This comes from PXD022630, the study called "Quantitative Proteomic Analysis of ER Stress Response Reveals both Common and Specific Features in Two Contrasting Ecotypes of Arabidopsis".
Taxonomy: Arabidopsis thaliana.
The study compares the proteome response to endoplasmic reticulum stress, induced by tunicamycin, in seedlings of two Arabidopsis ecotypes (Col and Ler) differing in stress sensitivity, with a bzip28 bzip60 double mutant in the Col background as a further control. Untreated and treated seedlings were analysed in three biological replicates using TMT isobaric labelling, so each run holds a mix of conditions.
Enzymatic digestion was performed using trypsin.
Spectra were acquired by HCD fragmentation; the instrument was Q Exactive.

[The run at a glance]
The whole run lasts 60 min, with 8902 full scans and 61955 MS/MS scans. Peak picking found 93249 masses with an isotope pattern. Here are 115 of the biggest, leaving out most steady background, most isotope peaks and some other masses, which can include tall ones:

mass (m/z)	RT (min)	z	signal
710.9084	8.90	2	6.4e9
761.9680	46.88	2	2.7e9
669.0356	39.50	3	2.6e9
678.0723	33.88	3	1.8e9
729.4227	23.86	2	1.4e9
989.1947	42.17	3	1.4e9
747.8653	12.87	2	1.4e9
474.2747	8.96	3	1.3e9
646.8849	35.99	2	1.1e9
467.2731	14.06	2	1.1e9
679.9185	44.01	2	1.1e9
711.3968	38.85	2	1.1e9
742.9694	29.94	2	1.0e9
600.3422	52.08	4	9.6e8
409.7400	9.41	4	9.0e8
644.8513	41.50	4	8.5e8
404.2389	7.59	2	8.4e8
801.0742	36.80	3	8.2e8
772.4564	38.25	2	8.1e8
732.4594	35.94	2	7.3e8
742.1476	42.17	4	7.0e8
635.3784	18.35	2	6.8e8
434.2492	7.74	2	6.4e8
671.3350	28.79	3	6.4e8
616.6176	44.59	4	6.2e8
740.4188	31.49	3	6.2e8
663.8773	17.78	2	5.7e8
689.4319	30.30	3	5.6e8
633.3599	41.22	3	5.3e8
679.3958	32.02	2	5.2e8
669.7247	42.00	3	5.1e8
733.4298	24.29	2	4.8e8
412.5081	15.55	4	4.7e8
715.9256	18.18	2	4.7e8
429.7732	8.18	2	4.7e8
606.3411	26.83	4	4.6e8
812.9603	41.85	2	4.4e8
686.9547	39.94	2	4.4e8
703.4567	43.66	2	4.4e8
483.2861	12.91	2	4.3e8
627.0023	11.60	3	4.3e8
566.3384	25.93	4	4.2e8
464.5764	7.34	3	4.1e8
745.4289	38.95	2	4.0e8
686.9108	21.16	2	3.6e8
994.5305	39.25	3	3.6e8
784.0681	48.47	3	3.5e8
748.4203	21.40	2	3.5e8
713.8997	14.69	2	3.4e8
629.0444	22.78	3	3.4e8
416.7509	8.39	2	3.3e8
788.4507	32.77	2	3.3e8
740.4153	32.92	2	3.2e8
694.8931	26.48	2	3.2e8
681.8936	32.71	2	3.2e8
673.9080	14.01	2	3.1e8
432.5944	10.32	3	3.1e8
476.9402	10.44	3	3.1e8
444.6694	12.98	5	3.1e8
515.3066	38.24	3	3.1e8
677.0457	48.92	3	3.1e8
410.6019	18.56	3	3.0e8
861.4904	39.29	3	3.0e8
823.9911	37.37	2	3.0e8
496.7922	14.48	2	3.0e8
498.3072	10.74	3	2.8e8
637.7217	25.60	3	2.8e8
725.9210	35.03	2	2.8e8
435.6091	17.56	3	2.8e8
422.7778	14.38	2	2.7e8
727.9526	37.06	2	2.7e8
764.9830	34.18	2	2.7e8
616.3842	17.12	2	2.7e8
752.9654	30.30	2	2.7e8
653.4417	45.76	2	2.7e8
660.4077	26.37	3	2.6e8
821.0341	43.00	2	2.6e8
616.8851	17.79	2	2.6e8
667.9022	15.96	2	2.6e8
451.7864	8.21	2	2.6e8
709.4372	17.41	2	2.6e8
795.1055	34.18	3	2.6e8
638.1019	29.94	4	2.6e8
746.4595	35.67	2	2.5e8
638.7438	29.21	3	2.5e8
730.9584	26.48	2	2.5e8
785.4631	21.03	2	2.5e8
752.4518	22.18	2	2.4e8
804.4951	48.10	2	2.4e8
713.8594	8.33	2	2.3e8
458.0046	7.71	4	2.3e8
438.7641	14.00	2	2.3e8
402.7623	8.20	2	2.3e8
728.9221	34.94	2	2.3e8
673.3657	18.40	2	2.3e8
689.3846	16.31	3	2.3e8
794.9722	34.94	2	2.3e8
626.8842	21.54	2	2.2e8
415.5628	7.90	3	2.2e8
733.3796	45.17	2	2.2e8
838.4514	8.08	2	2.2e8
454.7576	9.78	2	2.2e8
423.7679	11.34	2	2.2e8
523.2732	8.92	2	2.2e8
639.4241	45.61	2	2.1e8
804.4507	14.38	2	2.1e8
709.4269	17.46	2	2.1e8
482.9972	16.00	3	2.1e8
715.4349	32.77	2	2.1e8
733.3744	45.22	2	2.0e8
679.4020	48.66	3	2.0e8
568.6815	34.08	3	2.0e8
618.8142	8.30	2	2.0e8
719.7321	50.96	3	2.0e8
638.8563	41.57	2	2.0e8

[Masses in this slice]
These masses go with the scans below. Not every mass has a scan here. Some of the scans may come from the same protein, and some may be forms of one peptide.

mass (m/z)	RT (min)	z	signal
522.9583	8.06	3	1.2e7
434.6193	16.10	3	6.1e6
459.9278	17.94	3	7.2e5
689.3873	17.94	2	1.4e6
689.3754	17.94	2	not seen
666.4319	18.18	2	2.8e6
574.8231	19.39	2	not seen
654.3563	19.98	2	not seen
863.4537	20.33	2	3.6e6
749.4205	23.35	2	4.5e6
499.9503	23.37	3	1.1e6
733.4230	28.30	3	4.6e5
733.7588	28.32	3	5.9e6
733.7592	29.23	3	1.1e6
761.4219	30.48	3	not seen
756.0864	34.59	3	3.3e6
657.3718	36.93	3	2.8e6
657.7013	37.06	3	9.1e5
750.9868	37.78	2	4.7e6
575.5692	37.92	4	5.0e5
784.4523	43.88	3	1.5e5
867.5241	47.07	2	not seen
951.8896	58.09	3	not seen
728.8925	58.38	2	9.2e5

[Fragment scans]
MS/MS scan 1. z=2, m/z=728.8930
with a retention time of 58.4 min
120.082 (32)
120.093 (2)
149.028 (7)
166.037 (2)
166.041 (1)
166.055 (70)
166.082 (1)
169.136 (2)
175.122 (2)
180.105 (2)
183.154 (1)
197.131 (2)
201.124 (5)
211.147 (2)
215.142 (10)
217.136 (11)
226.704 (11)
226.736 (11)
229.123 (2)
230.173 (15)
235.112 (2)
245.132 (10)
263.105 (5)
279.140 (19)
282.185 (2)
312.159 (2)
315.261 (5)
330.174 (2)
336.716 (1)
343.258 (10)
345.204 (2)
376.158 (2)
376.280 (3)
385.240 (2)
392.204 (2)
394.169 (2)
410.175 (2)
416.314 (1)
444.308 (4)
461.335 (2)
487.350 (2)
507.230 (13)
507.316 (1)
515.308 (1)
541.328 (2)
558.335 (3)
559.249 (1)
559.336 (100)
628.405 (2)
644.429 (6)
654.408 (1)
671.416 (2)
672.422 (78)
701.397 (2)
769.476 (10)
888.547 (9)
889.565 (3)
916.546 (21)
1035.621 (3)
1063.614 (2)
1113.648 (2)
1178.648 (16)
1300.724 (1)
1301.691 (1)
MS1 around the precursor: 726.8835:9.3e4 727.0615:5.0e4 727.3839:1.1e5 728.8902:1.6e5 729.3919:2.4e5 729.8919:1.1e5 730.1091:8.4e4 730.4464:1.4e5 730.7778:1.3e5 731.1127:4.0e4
Candidate: [+229.1629]-LTDLPFFDLM[+15.9949]
Certainty: 99%
Source protein: Protoporphyrinogen oxidase 1, chloroplastic (PPOX1, P55826)
Explained peaks: 559.336: b3; 672.422: b4; 166.055: y1; 120.082: Imm-F; 916.546: b6; 279.140: y2; 1178.648: b8; 230.173: whole tag; 507.230: int(PFFD); 217.136: int(PF-CO); 343.258: b1; 245.132: int(PF); 769.476: b5; 215.142: y2-CH4SO; 888.547: a6; 644.429: a4; 263.105: int(FD); 201.124: int(DL-CO); 315.261: a1; 444.308: b2; 889.565: a6 13C; 1035.621: a7; 1063.614: b7; 410.175: int(FFD); 541.328: b3-H2O; 330.174: y3-CH4SO; 394.169: y3; 392.204: int(PFF); 235.112: int(FD-CO); 211.147: int(LP); 376.158: y3-H2O; 229.123: int(DL); 654.408: b4-H2O; 183.154: int(LP-CO); 416.314: a2

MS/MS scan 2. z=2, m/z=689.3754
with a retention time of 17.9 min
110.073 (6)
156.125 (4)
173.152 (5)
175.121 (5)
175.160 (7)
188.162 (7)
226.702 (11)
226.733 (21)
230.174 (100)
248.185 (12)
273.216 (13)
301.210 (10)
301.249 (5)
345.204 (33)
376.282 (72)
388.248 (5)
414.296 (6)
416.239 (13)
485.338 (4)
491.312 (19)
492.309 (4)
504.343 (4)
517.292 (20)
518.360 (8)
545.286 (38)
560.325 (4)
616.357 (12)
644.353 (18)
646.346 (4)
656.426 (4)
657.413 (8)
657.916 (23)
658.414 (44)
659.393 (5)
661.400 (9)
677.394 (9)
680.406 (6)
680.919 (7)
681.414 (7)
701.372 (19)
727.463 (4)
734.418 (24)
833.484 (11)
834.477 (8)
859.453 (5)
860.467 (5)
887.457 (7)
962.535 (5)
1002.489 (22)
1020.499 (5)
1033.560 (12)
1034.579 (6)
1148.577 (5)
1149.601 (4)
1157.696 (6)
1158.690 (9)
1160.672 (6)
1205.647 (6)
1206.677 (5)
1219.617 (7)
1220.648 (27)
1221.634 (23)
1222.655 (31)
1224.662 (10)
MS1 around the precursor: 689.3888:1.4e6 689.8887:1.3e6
Candidate: [+229.1629]-DAEVGWDK[+229.1629]
Certainty: 90%
Source protein: Vacuolar membrane protease (At5g20655, Q0WVZ7)
Explained peaks: 230.174: whole tag; 376.282: y1; 545.286: b3; 345.204: b1; 734.418: y4; 1002.489: b7; 517.292: y7++; 701.372: b5; 491.312: y2; 644.353: b4; 416.239: b2; 616.357: a4; 1033.560: y7; 833.484: y5; 677.394: y3; 834.477: y5 13C; 887.457: b6; 1034.579: y7 13C; 388.248: a2; 962.535: y6; 859.453: a6; 659.393: y3-H2O; 860.467: a6 13C; 492.309: y2 13C

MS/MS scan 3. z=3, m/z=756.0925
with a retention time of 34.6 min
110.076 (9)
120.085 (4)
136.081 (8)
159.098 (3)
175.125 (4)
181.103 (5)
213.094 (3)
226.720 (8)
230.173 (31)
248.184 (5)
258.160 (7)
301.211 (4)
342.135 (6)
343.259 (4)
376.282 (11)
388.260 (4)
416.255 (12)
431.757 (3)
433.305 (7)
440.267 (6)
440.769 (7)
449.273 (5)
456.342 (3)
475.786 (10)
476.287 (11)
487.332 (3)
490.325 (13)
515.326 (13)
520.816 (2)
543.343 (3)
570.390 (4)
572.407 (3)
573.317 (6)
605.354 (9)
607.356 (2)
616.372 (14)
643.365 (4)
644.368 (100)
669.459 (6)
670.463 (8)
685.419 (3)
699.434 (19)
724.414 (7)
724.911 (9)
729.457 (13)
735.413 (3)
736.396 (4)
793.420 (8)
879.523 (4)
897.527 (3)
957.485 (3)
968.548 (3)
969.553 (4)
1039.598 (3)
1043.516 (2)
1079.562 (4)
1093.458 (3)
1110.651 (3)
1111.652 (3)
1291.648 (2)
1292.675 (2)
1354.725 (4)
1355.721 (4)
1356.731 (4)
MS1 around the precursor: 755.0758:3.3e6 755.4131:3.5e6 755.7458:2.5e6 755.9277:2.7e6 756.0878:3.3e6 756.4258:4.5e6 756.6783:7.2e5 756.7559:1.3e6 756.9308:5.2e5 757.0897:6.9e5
Candidate: [+229.1629]-IINEPTAAALSYGMN[+0.9840]NK[+229.1629]
Certainty: 98%
Source protein: Heat shock 70 kDa protein 9, mitochondrial (HSP70-9, Q8GUM2)
Explained peaks: 230.173: whole tag; 699.434: b4; 490.325: y2; 376.282: y1; 605.354: y3; 793.420: y5; 570.390: b3; 879.523: b6-H2O; 343.259: b1; 736.396: y4; 1111.652: b9 13C; 1110.651: b9; 456.342: b2; 897.527: b6; 1043.516: y7

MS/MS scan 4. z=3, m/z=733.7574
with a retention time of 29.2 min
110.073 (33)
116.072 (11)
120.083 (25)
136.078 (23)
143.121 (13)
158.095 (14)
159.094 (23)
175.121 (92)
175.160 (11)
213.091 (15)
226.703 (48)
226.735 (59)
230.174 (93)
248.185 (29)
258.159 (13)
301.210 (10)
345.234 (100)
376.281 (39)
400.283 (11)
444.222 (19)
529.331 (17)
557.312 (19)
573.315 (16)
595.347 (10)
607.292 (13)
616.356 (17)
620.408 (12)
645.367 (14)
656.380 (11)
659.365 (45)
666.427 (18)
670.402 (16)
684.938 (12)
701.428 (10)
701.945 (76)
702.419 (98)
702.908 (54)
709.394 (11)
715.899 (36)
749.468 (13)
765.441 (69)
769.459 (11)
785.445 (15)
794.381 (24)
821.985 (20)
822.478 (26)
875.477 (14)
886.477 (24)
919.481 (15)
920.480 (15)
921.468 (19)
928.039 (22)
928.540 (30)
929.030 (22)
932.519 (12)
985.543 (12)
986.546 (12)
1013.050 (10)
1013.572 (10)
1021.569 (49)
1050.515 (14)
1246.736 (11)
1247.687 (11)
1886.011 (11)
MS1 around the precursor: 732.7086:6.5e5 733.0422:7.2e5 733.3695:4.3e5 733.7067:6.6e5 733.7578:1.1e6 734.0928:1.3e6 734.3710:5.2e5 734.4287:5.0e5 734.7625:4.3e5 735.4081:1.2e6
Candidate: [+229.1629]-DVEEEK[+229.1629]EIVLPN[+0.9840]GIR
Certainty: 98%
Source protein: Peptidyl-prolyl cis-trans isomerase FKBP17-2, chloroplastic (FKBP17-2, Q9LDY5)
Explained peaks: 345.234: y3; 230.174: whole tag; 175.121: y1; 765.441: b9++; 659.365: b7++; 715.899: b8++; 928.540: b12++ 13C; 822.478: b10++ 13C; 928.039: b12++; 929.030: b12++ 13C2; 821.985: b10++; 557.312: y5; 616.356: int(EEK[+229.1629]); 670.402: y6; 573.315: b3; 919.481: b12-NH3++; 158.095: y1-NH3; 749.468: y11++; 684.938: y10++; 769.459: y7; 1013.050: b14++

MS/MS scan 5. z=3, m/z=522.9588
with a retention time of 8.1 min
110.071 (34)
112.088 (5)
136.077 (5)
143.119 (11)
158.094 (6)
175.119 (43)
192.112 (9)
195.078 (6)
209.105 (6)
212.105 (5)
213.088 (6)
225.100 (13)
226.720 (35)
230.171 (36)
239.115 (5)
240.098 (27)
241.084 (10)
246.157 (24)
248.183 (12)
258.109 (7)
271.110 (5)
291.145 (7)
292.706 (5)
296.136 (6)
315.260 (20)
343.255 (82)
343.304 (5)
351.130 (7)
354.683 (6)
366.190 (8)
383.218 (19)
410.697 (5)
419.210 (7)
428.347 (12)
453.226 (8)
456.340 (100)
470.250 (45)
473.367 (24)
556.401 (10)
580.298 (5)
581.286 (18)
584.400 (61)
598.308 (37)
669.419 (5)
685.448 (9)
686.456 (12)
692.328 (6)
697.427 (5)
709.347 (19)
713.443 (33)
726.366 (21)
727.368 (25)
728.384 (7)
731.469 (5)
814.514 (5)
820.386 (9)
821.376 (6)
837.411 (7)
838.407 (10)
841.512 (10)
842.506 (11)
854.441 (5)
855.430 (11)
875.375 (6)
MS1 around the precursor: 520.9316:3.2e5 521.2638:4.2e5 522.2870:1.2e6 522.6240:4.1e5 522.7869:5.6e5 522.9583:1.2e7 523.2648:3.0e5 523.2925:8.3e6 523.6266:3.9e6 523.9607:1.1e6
Candidate: [+229.1629]-LLQEQQQSHAR
Certainty: 99%
Source protein: GYF domain-containing protein (At1g24300, F4I983)
Explained peaks: 456.340: b2; 343.255: b1; 584.400: b3; 470.250: y4; 175.119: y1; 598.308: y5; 230.171: whole tag; 110.071: Imm-H; 713.443: b4; 240.098: int(QE-H2O); 246.157: y2; 726.366: y6; 315.260: a1; 709.347: y6-NH3; 383.218: y3; 581.286: y5-NH3; 225.100: int(SH); 428.347: a2; 556.401: a3; 685.448: a4; 192.112: y3++; 366.190: y3-NH3; 453.226: y4-NH3; 291.145: y5-NH3++; 258.109: int(QE); 354.683: y6-H2O++; 158.094: y1-NH3; 296.136: int(SHA); 209.105: int(HA); 112.088: Imm-R-NH3; 580.298: y5-H2O

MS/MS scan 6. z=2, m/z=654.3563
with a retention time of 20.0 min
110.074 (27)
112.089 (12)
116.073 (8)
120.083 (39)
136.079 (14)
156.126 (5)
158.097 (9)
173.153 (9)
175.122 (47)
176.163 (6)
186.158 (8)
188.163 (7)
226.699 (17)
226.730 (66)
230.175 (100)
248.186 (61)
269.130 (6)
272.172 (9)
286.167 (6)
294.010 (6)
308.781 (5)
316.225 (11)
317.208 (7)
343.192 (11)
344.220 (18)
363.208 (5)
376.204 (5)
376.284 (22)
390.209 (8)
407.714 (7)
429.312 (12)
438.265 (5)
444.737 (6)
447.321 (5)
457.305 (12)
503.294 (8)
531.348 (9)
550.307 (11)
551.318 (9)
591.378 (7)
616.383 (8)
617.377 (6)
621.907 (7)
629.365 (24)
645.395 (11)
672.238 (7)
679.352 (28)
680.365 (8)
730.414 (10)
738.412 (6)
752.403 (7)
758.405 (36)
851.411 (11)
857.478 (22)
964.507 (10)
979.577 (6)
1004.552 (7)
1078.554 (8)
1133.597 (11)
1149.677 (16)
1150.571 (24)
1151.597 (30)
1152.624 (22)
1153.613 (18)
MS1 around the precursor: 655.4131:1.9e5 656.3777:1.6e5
Candidate: [+229.1629]-NLGDEVFER
Certainty: 99%
Source protein: Protoporphyrinogen oxidase 1, chloroplastic (PPOX1, P55826)
Explained peaks: 230.175: whole tag; 175.122: y1; 120.083: Imm-F; 758.405: b5; 679.352: y5; 629.365: b4; 857.478: b6; 344.220: b1; 457.305: b2; 429.312: a2; 112.089: Imm-R-NH3; 851.411: y7; 1133.597: b8; 550.307: y4; 316.225: a1; 964.507: y8; 730.414: a5; 158.097: y1-NH3; 680.365: y5 13C; 1004.552: b7; 286.167: y2-H2O

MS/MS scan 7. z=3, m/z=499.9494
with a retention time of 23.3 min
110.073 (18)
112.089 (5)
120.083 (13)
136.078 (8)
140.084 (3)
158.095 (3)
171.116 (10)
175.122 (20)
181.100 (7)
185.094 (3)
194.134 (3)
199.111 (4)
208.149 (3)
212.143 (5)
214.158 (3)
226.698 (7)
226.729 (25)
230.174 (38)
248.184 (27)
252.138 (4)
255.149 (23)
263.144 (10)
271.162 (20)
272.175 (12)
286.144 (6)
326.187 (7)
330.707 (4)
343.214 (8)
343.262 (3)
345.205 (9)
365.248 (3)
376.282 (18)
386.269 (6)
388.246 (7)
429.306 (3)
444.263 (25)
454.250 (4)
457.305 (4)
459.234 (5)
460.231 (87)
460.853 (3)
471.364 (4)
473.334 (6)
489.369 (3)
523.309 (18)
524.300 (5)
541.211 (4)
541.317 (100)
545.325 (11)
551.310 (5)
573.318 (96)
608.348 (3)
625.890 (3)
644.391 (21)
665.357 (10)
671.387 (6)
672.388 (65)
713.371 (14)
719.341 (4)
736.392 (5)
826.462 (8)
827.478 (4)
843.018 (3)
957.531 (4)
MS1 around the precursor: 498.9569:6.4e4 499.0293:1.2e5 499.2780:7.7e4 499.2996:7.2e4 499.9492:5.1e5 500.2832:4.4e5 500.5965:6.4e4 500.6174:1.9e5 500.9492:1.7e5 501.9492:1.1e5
Candidate: [+229.1629]-DDLVLGDPTAPR
Certainty: 99%
Source protein: Protoporphyrinogen oxidase 1, chloroplastic (PPOX1, P55826)
Explained peaks: 541.317: y5; 573.318: b3; 460.231: b2; 672.388: b4; 230.174: whole tag; 444.263: y4; 255.149: y2-NH3; 644.391: a4; 271.162: y5++; 175.122: y1; 523.309: y5-H2O; 713.371: y7; 272.175: y2; 545.325: a3; 171.116: int(LG); 345.205: b1; 826.462: y8; 343.214: y3; 181.100: int(PT-H2O); 326.187: y3-NH3; 286.144: int(LGD); 112.089: Imm-R-NH3; 957.531: b7; 199.111: int(PT); 827.478: y8 13C; 158.095: y1-NH3

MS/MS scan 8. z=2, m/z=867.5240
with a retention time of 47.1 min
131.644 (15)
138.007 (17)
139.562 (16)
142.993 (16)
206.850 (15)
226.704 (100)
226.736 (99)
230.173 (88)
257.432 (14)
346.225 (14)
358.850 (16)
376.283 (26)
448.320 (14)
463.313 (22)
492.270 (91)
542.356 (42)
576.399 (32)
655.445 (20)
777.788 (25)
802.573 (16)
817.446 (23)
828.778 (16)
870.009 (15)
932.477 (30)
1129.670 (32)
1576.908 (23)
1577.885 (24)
Candidate: [+229.1629]-FDLPDDLILSK[+229.1629]
Certainty: 99%
Source protein: GYF domain-containing protein (At1g24300, F4I983)
Explained peaks: 492.270: b2; 230.173: whole tag; 1129.670: y8; 576.399: y3; 932.477: b6; 376.283: y1; 817.446: b5; 463.313: y2; 802.573: y5

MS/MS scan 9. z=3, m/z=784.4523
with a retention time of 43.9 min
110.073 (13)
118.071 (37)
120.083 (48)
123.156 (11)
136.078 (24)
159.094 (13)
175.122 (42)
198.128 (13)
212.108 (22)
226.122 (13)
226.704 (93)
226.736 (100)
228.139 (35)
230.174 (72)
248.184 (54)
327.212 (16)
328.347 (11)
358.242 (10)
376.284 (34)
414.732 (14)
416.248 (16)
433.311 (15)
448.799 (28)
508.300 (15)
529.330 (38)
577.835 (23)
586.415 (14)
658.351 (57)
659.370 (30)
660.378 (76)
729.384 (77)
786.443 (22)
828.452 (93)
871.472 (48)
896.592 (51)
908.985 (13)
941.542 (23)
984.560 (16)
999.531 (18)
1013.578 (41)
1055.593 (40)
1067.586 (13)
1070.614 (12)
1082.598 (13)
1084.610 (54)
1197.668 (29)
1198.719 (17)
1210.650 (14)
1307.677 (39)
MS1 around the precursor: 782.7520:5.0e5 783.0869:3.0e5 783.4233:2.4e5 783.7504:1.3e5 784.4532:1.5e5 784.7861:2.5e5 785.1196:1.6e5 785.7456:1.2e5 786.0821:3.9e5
Candidate: [+229.1629]-QNAN[+0.9840]AVLNVIANLQQQNLR
Certainty: 65%
Lower-ranked matches: [+229.1629]-QN[+0.9840]ANAVLNVIANLQQQNLR (30%)
Source protein: Aspartyl protease AED3 (AED3, O04496)
Explained peaks, assuming the first: 828.452: b6; 729.384: b5; 230.174: whole tag; 658.351: b4; 1084.610: y9; 175.122: y1; 1013.578: y8; 1055.593: b8; 1197.668: y10; 941.542: b7; 786.443: y6; 327.212: int(VLN); 1067.586: y9-NH3; 358.242: b1

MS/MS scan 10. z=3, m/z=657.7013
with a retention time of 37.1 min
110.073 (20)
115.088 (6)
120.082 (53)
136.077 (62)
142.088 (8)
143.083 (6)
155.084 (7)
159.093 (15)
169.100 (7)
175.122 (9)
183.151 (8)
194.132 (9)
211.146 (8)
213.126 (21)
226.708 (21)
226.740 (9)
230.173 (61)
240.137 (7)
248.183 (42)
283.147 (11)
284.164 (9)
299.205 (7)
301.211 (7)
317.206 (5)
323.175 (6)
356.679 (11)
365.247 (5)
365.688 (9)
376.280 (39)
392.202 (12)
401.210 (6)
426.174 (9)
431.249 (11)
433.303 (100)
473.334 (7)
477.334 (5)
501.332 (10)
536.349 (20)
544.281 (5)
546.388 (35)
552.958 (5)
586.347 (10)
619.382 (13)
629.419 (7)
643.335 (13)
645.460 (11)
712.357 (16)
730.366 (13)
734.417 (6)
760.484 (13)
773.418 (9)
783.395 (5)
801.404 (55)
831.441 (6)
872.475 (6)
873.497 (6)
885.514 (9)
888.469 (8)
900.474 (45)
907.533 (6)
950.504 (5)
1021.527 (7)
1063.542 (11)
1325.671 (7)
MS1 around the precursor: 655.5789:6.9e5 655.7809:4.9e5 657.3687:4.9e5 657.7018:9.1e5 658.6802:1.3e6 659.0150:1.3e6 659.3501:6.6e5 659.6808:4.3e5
Candidate: [+229.1629]-SNPDSAVYFDVLGK[+229.1629] as its M+1 isotope
Certainty: 99%
Source protein: Vacuolar membrane protease (At5g20655, Q0WVZ7)
Explained peaks: 433.303: y2; 136.077: Imm-Y; 230.173: whole tag; 801.404: b6; 120.082: Imm-F; 900.474: b7; 376.280: y1; 546.388: y3; 712.357: b5-H2O; 643.335: b4; 730.366: b5; 760.484: y5; 645.460: y4; 1063.542: b8; 431.249: b2; 426.174: int(YFD); 773.418: a6; 872.475: a7; 317.206: b1; 783.395: b6-H2O

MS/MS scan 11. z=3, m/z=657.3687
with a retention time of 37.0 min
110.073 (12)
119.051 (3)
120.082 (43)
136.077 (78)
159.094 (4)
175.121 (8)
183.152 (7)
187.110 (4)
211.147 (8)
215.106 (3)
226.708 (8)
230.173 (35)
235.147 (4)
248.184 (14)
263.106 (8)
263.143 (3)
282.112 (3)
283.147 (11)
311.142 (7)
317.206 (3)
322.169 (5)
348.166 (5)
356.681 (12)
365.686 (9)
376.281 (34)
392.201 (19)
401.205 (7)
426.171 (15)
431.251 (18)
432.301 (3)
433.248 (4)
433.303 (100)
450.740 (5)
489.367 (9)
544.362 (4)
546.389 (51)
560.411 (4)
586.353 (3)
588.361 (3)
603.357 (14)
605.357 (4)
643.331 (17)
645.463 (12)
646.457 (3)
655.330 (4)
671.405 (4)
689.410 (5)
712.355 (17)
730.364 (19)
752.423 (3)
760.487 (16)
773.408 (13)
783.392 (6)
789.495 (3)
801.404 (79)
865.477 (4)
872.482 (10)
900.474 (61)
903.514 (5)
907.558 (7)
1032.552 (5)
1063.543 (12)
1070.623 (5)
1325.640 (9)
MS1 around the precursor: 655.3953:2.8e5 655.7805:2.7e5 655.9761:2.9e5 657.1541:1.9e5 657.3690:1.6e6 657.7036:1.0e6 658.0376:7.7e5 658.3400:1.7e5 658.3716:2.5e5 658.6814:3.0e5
Candidate: [+229.1629]-SNPDSAVYFDVLGK[+229.1629]
Certainty: 99%
Source protein: Vacuolar membrane protease (At5g20655, Q0WVZ7)
Explained peaks: 433.303: y2; 801.404: b6; 136.077: Imm-Y; 900.474: b7; 546.389: y3; 120.082: Imm-F; 230.173: whole tag; 376.281: y1; 730.364: b5; 431.251: b2; 712.355: b5-H2O; 643.331: b4; 760.487: y5; 426.171: int(YFD); 773.408: a6; 645.463: y4; 1063.543: b8; 283.147: int(YF-CO); 872.482: a7; 1325.640: b10; 263.106: int(FD); 907.558: y6; 311.142: int(YF); 783.392: b6-H2O; 1070.623: y7; 235.147: int(VY-CO); 187.110: int(DV-CO); 263.143: int(VY); 646.457: y4 13C; 317.206: b1; 215.106: int(DV)

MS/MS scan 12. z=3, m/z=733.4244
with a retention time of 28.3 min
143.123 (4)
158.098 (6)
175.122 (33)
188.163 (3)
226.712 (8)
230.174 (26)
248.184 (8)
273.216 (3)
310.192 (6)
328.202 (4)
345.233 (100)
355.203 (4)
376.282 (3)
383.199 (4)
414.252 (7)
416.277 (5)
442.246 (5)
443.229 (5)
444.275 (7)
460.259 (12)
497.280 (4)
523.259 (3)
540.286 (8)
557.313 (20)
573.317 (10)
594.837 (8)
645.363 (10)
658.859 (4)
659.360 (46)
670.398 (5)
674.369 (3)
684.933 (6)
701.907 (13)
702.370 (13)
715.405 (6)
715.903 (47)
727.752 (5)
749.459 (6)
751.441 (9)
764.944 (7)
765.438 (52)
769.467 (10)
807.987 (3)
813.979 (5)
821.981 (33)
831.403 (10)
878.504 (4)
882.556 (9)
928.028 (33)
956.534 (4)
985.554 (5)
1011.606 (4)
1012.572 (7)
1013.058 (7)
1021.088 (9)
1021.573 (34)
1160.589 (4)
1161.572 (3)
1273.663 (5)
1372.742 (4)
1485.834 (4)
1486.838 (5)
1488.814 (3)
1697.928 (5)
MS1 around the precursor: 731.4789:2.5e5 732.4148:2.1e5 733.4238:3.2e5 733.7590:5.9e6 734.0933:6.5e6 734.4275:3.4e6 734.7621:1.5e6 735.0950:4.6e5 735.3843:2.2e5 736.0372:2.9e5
Compared with scan 4, this peptide measures about 1.00 Da lighter. Shared peaks include scan 4's b3, b7++, b8++, b9++, b10++, y1 and y3.
Candidate: [+229.1629]-DVEEEK[+229.1629]EIVLPNGIR
Certainty: 99%
Source protein: Peptidyl-prolyl cis-trans isomerase FKBP17-2, chloroplastic (FKBP17-2, Q9LDY5)
Explained peaks: 345.233: y3; 765.438: b9++; 715.903: b8++; 659.360: b7++; 821.981: b10++; 175.122: y1; 230.174: whole tag; 831.403: b5; 573.317: b3; 594.837: b6++; 444.275: b2; 727.752: parent-NH3+++; 416.277: a2; 442.246: y4-NH3; 328.202: y3-NH3

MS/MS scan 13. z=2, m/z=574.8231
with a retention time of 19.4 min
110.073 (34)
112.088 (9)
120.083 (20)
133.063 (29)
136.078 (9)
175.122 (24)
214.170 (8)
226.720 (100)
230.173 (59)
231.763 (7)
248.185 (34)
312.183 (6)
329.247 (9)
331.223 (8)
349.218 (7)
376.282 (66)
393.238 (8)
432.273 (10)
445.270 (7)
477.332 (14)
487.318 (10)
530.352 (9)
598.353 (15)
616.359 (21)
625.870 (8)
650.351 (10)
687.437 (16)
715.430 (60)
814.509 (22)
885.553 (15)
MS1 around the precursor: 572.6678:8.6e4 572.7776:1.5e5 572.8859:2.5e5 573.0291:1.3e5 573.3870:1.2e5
Candidate: [+229.1629]-TTPSVVAMN
Certainty: 99%
Source protein: Heat shock 70 kDa protein 9, mitochondrial (HSP70-9, Q8GUM2)
Explained peaks: 715.430: b5; 230.173: whole tag; 133.063: y1; 814.509: b6; 616.359: b4; 687.437: a5; 598.353: b4-H2O; 885.553: b7; 432.273: b2; 331.223: b1

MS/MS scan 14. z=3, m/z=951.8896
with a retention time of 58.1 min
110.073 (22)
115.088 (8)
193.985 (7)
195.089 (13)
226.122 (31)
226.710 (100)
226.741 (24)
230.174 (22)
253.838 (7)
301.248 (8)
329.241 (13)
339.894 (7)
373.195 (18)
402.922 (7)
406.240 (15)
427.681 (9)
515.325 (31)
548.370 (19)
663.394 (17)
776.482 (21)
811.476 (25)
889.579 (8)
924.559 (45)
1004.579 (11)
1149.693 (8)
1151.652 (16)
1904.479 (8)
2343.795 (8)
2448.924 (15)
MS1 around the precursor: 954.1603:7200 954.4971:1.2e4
Candidate: [+229.1629]-VWPQAIPQFLVGHFDILDTAK[+229.1629]
Certainty: 99%
Source protein: Protoporphyrinogen oxidase 1, chloroplastic (PPOX1, P55826)
Explained peaks: 924.559: b6; 226.122: int(PQ); 515.325: b2; 811.476: b5; 230.174: whole tag; 110.073: Imm-H; 776.482: y5; 548.370: y3; 373.195: int(PQF); 663.394: y4; 1151.652: y8; 195.089: int(GH); 329.241: b1; 1004.579: y7; 889.579: y6; 301.248: a1; 1149.693: b8

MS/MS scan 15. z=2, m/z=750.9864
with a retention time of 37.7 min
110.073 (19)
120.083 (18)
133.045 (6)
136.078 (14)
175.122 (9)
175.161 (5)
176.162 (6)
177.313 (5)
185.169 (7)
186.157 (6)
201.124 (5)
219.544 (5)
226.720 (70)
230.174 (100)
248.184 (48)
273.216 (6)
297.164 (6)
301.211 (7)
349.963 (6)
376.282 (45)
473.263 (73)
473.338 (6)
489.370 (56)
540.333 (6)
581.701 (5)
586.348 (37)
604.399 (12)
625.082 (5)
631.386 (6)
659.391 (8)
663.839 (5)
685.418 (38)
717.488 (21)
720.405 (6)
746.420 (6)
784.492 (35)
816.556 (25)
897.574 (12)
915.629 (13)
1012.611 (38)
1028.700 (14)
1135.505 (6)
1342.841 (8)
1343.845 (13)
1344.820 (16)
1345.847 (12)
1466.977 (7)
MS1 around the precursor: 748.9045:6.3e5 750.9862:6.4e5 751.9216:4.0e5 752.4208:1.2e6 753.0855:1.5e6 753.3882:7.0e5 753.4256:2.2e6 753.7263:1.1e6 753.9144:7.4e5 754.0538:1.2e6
Candidate: [+229.1629]-AGDLVVIDLK[+229.1629]
Certainty: 99%
Source protein: Peptidyl-prolyl cis-trans isomerase FKBP17-2, chloroplastic (FKBP17-2, Q9LDY5)
Explained peaks: 230.174: whole tag; 473.263: b3; 489.370: y2; 376.282: y1; 685.418: b5; 1012.611: b8; 586.348: b4; 784.492: b6; 816.556: y5; 717.488: y4; 1028.700: y7; 915.629: y6; 604.399: y3; 897.574: b7; 301.211: b1; 273.216: a1

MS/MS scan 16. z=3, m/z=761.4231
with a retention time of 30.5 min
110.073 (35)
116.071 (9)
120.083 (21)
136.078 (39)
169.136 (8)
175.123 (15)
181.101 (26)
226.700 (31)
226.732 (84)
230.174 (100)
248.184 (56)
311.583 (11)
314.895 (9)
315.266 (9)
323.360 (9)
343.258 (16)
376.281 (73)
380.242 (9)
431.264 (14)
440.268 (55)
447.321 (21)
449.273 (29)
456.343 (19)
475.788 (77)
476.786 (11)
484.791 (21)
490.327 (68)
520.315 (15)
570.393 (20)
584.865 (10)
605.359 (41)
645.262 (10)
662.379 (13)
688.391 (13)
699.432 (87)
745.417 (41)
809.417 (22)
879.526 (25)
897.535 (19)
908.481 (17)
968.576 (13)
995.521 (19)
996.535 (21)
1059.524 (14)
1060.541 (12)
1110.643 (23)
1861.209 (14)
Compared with scan 3, the neutral mass is about 15.99 Da heavier. Recurring here: scan 3's b2, b3, b4, b6, b9, y1, y2 and y3. Shifted by that mass: that scan's y5 to 809.417, y7 to 1059.524.
Candidate: [+229.1629]-IINEPTAAALSYGM[+15.9949]N[+0.9840]NK[+229.1629]
Certainty: 95%
Source protein: Heat shock 70 kDa protein 9, mitochondrial (HSP70-9, Q8GUM2)
Explained peaks: 230.174: whole tag; 699.432: b4; 376.281: y1; 490.327: y2; 745.417: y5-CH4SO; 605.359: y3; 136.078: Imm-Y; 879.526: b6-H2O; 1110.643: b9; 809.417: y5; 996.535: y7-CH4SO 13C; 570.393: b3; 456.343: b2; 897.535: b6; 995.521: y7-CH4SO; 908.481: y6-CH4SO; 343.258: b1; 1059.524: y7; 688.391: y4-CH4SO; 968.576: b7; 1060.541: y7 13C; 315.266: a1

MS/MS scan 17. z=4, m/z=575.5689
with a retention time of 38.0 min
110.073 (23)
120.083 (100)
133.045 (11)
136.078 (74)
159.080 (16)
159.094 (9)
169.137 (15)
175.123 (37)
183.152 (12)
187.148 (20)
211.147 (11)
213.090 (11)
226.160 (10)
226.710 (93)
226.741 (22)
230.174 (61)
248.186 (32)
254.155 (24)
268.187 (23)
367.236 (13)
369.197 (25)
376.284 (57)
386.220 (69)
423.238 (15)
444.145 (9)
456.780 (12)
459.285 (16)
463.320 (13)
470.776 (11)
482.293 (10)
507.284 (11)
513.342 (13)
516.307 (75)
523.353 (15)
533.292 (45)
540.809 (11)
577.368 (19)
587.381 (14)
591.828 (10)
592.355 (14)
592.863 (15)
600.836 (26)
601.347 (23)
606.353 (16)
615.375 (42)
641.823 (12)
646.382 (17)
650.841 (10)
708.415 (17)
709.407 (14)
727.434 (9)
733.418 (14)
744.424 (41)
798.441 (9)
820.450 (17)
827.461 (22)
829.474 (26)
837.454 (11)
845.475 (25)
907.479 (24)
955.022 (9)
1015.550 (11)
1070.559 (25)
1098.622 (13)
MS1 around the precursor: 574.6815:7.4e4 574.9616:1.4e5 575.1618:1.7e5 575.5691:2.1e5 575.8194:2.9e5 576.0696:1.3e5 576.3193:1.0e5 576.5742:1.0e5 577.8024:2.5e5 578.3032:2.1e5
Candidate: [+229.1629]-TQGVETLGTIYSSSLFPNR
Certainty: 99%
Source protein: Protoporphyrinogen oxidase 1, chloroplastic (PPOX1, P55826)
Explained peaks: 120.083: Imm-F; 516.307: b3; 136.078: Imm-Y; 386.220: y3; 230.174: whole tag; 533.292: y4; 615.375: b4; 744.424: b5; 175.123: y1; 369.197: y3-NH3; 1070.559: y9; 845.475: b6; 907.479: y8; 827.461: b6-H2O; 646.382: y5; 820.450: y7; 159.080: int(GT); 459.285: b2; 587.381: a4; 733.418: y6; 1098.622: b9-H2O

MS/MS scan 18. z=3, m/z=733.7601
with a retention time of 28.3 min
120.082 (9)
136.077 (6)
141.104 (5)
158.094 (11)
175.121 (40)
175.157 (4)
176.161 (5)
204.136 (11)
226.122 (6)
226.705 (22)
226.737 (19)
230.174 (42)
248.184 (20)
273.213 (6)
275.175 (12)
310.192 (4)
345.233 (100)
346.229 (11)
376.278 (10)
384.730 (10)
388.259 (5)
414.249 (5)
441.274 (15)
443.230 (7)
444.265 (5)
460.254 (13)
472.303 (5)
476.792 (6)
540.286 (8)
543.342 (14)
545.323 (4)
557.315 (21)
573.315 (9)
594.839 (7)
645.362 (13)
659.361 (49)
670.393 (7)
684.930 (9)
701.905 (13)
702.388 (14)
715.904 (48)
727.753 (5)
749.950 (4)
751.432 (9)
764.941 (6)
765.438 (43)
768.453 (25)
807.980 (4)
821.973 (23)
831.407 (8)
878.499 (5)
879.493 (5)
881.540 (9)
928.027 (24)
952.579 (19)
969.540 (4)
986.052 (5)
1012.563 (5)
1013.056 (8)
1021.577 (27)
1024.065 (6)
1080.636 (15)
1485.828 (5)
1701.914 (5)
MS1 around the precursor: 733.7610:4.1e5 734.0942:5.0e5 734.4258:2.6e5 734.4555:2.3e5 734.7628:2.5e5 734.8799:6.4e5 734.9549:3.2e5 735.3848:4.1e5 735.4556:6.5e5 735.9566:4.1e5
The same precursor as scan 4. The peaks in common include that scan's b10++, b12++, b14++, y1, y3, y5, y6 and y10++.
Candidate: [+229.1629]-DVEEEK[+229.1629]EIVLPN[+0.9840]GIR
Certainty: 98%
Source protein: Peptidyl-prolyl cis-trans isomerase FKBP17-2, chloroplastic (FKBP17-2, Q9LDY5)
Explained peaks: 345.233: y3; 659.361: b7++; 715.904: b8++; 765.438: b9++; 230.174: whole tag; 175.121: y1; 928.027: b12++; 821.973: b10++; 557.315: y5; 460.254: y4; 158.094: y1-NH3; 684.930: y10++; 573.315: b3; 1013.056: b14++; 831.407: b5; 540.286: y5-NH3; 670.393: y6; 594.839: b6++; 443.230: y4-NH3; 444.265: b2; 878.499: y13++; 727.753: parent-H2O+++; 545.323: a3

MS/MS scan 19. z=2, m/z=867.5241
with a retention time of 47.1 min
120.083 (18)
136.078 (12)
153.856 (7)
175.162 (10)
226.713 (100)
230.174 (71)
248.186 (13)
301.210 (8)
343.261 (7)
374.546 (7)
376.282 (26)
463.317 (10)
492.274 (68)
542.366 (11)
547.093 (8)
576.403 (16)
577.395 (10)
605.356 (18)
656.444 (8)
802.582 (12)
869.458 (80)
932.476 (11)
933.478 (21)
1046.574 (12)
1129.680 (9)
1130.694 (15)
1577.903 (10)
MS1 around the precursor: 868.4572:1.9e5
The same precursor as scan 8 and at about the same time. Recurring here: scan 8's b2, b6, y1, y2, y3, y5 and y8.
Candidate: [+229.1629]-FDLPDDLILSK[+229.1629]
Certainty: 99%
Source protein: GYF domain-containing protein (At1g24300, F4I983)
Explained peaks: 230.174: whole tag; 492.274: b2; 376.282: y1; 605.356: b3; 120.083: Imm-F; 576.403: y3; 802.582: y5; 932.476: b6; 463.317: y2; 1129.680: y8

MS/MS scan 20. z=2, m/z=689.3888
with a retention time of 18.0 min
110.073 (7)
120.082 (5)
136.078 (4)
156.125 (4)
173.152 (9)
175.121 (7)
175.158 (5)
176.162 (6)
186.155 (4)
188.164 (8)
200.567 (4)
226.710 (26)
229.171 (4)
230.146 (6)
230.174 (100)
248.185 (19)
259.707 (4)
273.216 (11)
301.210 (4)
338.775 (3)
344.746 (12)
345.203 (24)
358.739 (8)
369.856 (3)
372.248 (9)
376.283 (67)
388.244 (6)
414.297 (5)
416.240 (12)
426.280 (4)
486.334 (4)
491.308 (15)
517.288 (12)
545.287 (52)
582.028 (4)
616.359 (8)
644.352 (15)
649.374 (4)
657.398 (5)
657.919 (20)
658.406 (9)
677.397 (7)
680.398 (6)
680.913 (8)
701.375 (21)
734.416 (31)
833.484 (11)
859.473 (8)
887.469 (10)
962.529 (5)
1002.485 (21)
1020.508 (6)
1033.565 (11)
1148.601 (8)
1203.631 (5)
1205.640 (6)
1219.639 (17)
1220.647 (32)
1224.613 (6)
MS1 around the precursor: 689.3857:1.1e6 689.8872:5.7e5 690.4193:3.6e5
The same precursor as scan 2 and at about the same time. The peaks in common include scan 2's y1, y2, y3, y4, y5, y6, y7 and y7++.
Candidate: [+229.1629]-DAEVGWDK[+229.1629]
Certainty: 99%
Source protein: Vacuolar membrane protease (At5g20655, Q0WVZ7)
Explained peaks: 230.174: whole tag; 376.283: y1; 545.287: b3; 734.416: y4; 345.203: b1; 701.375: b5; 1002.485: b7; 644.352: b4; 491.308: y2; 416.240: b2; 517.288: y7++; 833.484: y5; 1033.565: y7; 887.469: b6; 616.359: a4; 859.473: a6; 677.397: y3; 388.244: a2; 962.529: y6

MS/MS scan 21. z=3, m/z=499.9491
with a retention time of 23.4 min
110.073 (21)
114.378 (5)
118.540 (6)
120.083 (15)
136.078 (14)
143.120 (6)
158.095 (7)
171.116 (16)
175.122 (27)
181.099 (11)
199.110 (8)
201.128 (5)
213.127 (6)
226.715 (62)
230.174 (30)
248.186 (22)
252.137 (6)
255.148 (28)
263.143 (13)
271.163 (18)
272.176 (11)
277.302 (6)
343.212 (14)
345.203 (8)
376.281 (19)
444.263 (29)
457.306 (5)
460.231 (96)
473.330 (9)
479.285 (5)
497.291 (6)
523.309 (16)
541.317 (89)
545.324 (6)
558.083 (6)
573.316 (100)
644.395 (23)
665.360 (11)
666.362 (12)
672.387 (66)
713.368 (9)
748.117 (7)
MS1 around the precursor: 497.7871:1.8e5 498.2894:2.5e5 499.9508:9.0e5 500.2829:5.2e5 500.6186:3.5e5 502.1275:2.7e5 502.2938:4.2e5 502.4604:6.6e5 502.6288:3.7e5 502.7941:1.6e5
The same precursor as scan 7 and at about the same time. The peaks in common include that scan's b4, y1, y2, y3, y4, y5, y5++ and y7.
Candidate: [+229.1629]-DDLVLGDPTAPR
Certainty: 99%
Source protein: Protoporphyrinogen oxidase 1, chloroplastic (PPOX1, P55826)
Explained peaks: 573.316: b3; 460.231: b2; 541.317: y5; 672.387: b4; 230.174: whole tag; 444.263: y4; 255.148: y2-NH3; 175.122: y1; 644.395: a4; 271.163: y5++; 171.116: int(LG); 523.309: y5-H2O; 343.212: y3; 181.099: int(PT-H2O); 272.176: y2; 713.368: y7; 345.203: b1; 199.110: int(PT); 158.095: y1-NH3; 545.324: a3; 143.120: int(LG-CO)

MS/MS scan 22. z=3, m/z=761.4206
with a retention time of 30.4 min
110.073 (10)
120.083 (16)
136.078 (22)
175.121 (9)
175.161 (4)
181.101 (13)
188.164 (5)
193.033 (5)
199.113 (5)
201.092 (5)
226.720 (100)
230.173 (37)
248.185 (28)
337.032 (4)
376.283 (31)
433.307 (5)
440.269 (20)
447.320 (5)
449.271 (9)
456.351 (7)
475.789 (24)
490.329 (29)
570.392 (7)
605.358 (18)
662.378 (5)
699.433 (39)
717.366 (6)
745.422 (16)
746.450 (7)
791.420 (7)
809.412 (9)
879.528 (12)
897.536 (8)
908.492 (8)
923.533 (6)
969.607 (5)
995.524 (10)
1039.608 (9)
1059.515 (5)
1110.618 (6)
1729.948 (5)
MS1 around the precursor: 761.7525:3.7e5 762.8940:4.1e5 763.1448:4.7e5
The same precursor as scan 16 and at about the same time. Shared peaks include scan 16's b3, b4, b6, y1, y2, y3, y5 and y7.
Candidate: [+229.1629]-IINEPTAAALSYGM[+15.9949]N[+0.9840]NK[+229.1629]
Certainty: 95%
Source protein: Heat shock 70 kDa protein 9, mitochondrial (HSP70-9, Q8GUM2)
Explained peaks: 699.433: b4; 230.173: whole tag; 376.283: y1; 490.329: y2; 136.078: Imm-Y; 605.358: y3; 745.422: y5-CH4SO; 879.528: b6-H2O; 995.524: y7-CH4SO; 809.412: y5; 1039.608: b8; 908.492: y6-CH4SO; 897.536: b6; 456.351: b2; 570.392: b3; 1059.515: y7

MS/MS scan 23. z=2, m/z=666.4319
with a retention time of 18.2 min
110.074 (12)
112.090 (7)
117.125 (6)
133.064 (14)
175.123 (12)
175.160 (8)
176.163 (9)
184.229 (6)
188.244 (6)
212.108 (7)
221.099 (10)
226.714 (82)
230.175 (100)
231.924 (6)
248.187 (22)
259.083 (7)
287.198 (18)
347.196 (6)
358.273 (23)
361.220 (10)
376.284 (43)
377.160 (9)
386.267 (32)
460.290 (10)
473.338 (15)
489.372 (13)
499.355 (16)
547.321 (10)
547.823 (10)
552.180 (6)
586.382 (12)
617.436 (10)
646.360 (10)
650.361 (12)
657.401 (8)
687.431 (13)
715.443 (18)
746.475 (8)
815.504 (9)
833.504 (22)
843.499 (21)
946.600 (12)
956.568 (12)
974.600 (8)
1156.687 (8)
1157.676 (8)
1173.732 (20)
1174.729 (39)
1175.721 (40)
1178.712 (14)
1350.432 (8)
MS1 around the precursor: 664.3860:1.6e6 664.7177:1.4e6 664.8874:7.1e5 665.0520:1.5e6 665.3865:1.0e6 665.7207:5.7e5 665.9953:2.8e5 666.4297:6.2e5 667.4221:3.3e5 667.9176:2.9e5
Candidate: [+229.1629]-GVISEQIK[+229.1629]
Certainty: 99%
Source protein: Peptidyl-prolyl cis-trans isomerase FKBP17-2, chloroplastic (FKBP17-2, Q9LDY5)
Explained peaks: 230.175: whole tag; 376.284: y1; 386.267: b2; 358.273: a2; 833.504: y5; 843.499: b6; 287.198: b1; 715.443: b5; 499.355: b3; 489.372: y2; 687.431: a5; 956.568: b7; 586.382: b4; 946.600: y6; 617.436: y3; 815.504: y5-H2O; 746.475: y4

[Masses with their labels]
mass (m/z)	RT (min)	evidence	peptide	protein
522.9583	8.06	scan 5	[+229.1629]-LLQEQQQSHAR	GYF domain-containing protein (F4I983)
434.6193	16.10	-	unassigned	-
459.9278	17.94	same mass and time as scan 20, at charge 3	[+229.1629]-DAEVGWDK[+229.1629]	Vacuolar membrane protease (Q0WVZ7)
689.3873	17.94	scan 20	[+229.1629]-DAEVGWDK[+229.1629]	Vacuolar membrane protease (Q0WVZ7)
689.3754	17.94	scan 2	[+229.1629]-DAEVGWDK[+229.1629]	Vacuolar membrane protease (Q0WVZ7)
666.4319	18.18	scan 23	[+229.1629]-GVISEQIK[+229.1629]	FKBP17-2
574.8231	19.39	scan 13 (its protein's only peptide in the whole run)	[+229.1629]-TTPSVVAMN	HSP70-9 (rests on one peptide)
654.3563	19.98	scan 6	[+229.1629]-NLGDEVFER	PPOX1
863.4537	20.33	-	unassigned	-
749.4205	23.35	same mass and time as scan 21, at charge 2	[+229.1629]-DDLVLGDPTAPR	PPOX1
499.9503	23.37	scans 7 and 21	[+229.1629]-DDLVLGDPTAPR	PPOX1
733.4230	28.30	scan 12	[+229.1629]-DVEEEK[+229.1629]EIVLPNGIR	FKBP17-2
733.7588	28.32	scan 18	[+229.1629]-DVEEEK[+229.1629]EIVLPN[+0.9840]GIR	FKBP17-2
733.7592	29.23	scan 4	[+229.1629]-DVEEEK[+229.1629]EIVLPN[+0.9840]GIR	FKBP17-2
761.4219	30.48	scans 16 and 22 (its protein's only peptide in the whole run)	[+229.1629]-IINEPTAAALSYGM[+15.9949]N[+0.9840]NK[+229.1629]	HSP70-9 (rests on one peptide)
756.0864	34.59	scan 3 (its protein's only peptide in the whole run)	[+229.1629]-IINEPTAAALSYGMN[+0.9840]NK[+229.1629]	HSP70-9 (rests on one peptide)
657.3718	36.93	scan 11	[+229.1629]-SNPDSAVYFDVLGK[+229.1629]	Vacuolar membrane protease (Q0WVZ7)
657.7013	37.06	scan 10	[+229.1629]-SNPDSAVYFDVLGK[+229.1629] as its M+1 isotope	Vacuolar membrane protease (Q0WVZ7)
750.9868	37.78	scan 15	[+229.1629]-AGDLVVIDLK[+229.1629]	FKBP17-2
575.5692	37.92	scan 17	[+229.1629]-TQGVETLGTIYSSSLFPNR	PPOX1
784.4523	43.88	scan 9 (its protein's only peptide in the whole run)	[+229.1629]-QNAN[+0.9840]AVLNVIANLQQQNLR (site uncertain)	AED3 (rests on one peptide)
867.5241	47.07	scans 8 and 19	[+229.1629]-FDLPDDLILSK[+229.1629]	GYF domain-containing protein (F4I983)
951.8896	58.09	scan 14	[+229.1629]-VWPQAIPQFLVGHFDILDTAK[+229.1629]	PPOX1
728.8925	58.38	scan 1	[+229.1629]-LTDLPFFDLM[+15.9949]	PPOX1

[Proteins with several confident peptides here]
- Scans 1, 6, 7, 14, 17 and 21: 5 peptides of Protoporphyrinogen oxidase 1, chloroplastic (PPOX1, P55826). These scans cover residues 133-144, 159-168, 201-209, 397-415 and 470-490 of its 537 residues.
- Scans 2, 10, 11 and 20: 2 peptides of Vacuolar membrane protease (At5g20655, Q0WVZ7). These scans cover residues 378-391 and 751-758 of its 910 residues.
- Scans 3, 13, 16 and 22: 2 peptides of Heat shock 70 kDa protein 9, mitochondrial (HSP70-9, Q8GUM2). These scans cover residues 85-93 and 218-234 of its 682 residues.
- Scans 4, 12, 15, 18 and 23: 3 peptides of Peptidyl-prolyl cis-trans isomerase FKBP17-2, chloroplastic (FKBP17-2, Q9LDY5). These scans cover residues 91-98, 112-126 and 140-149 of its 247 residues.
- Scans 5, 8 and 19: 2 peptides of GYF domain-containing protein (At1g24300, F4I983). These scans cover residues 6-16 and 836-846 of its 1495 residues.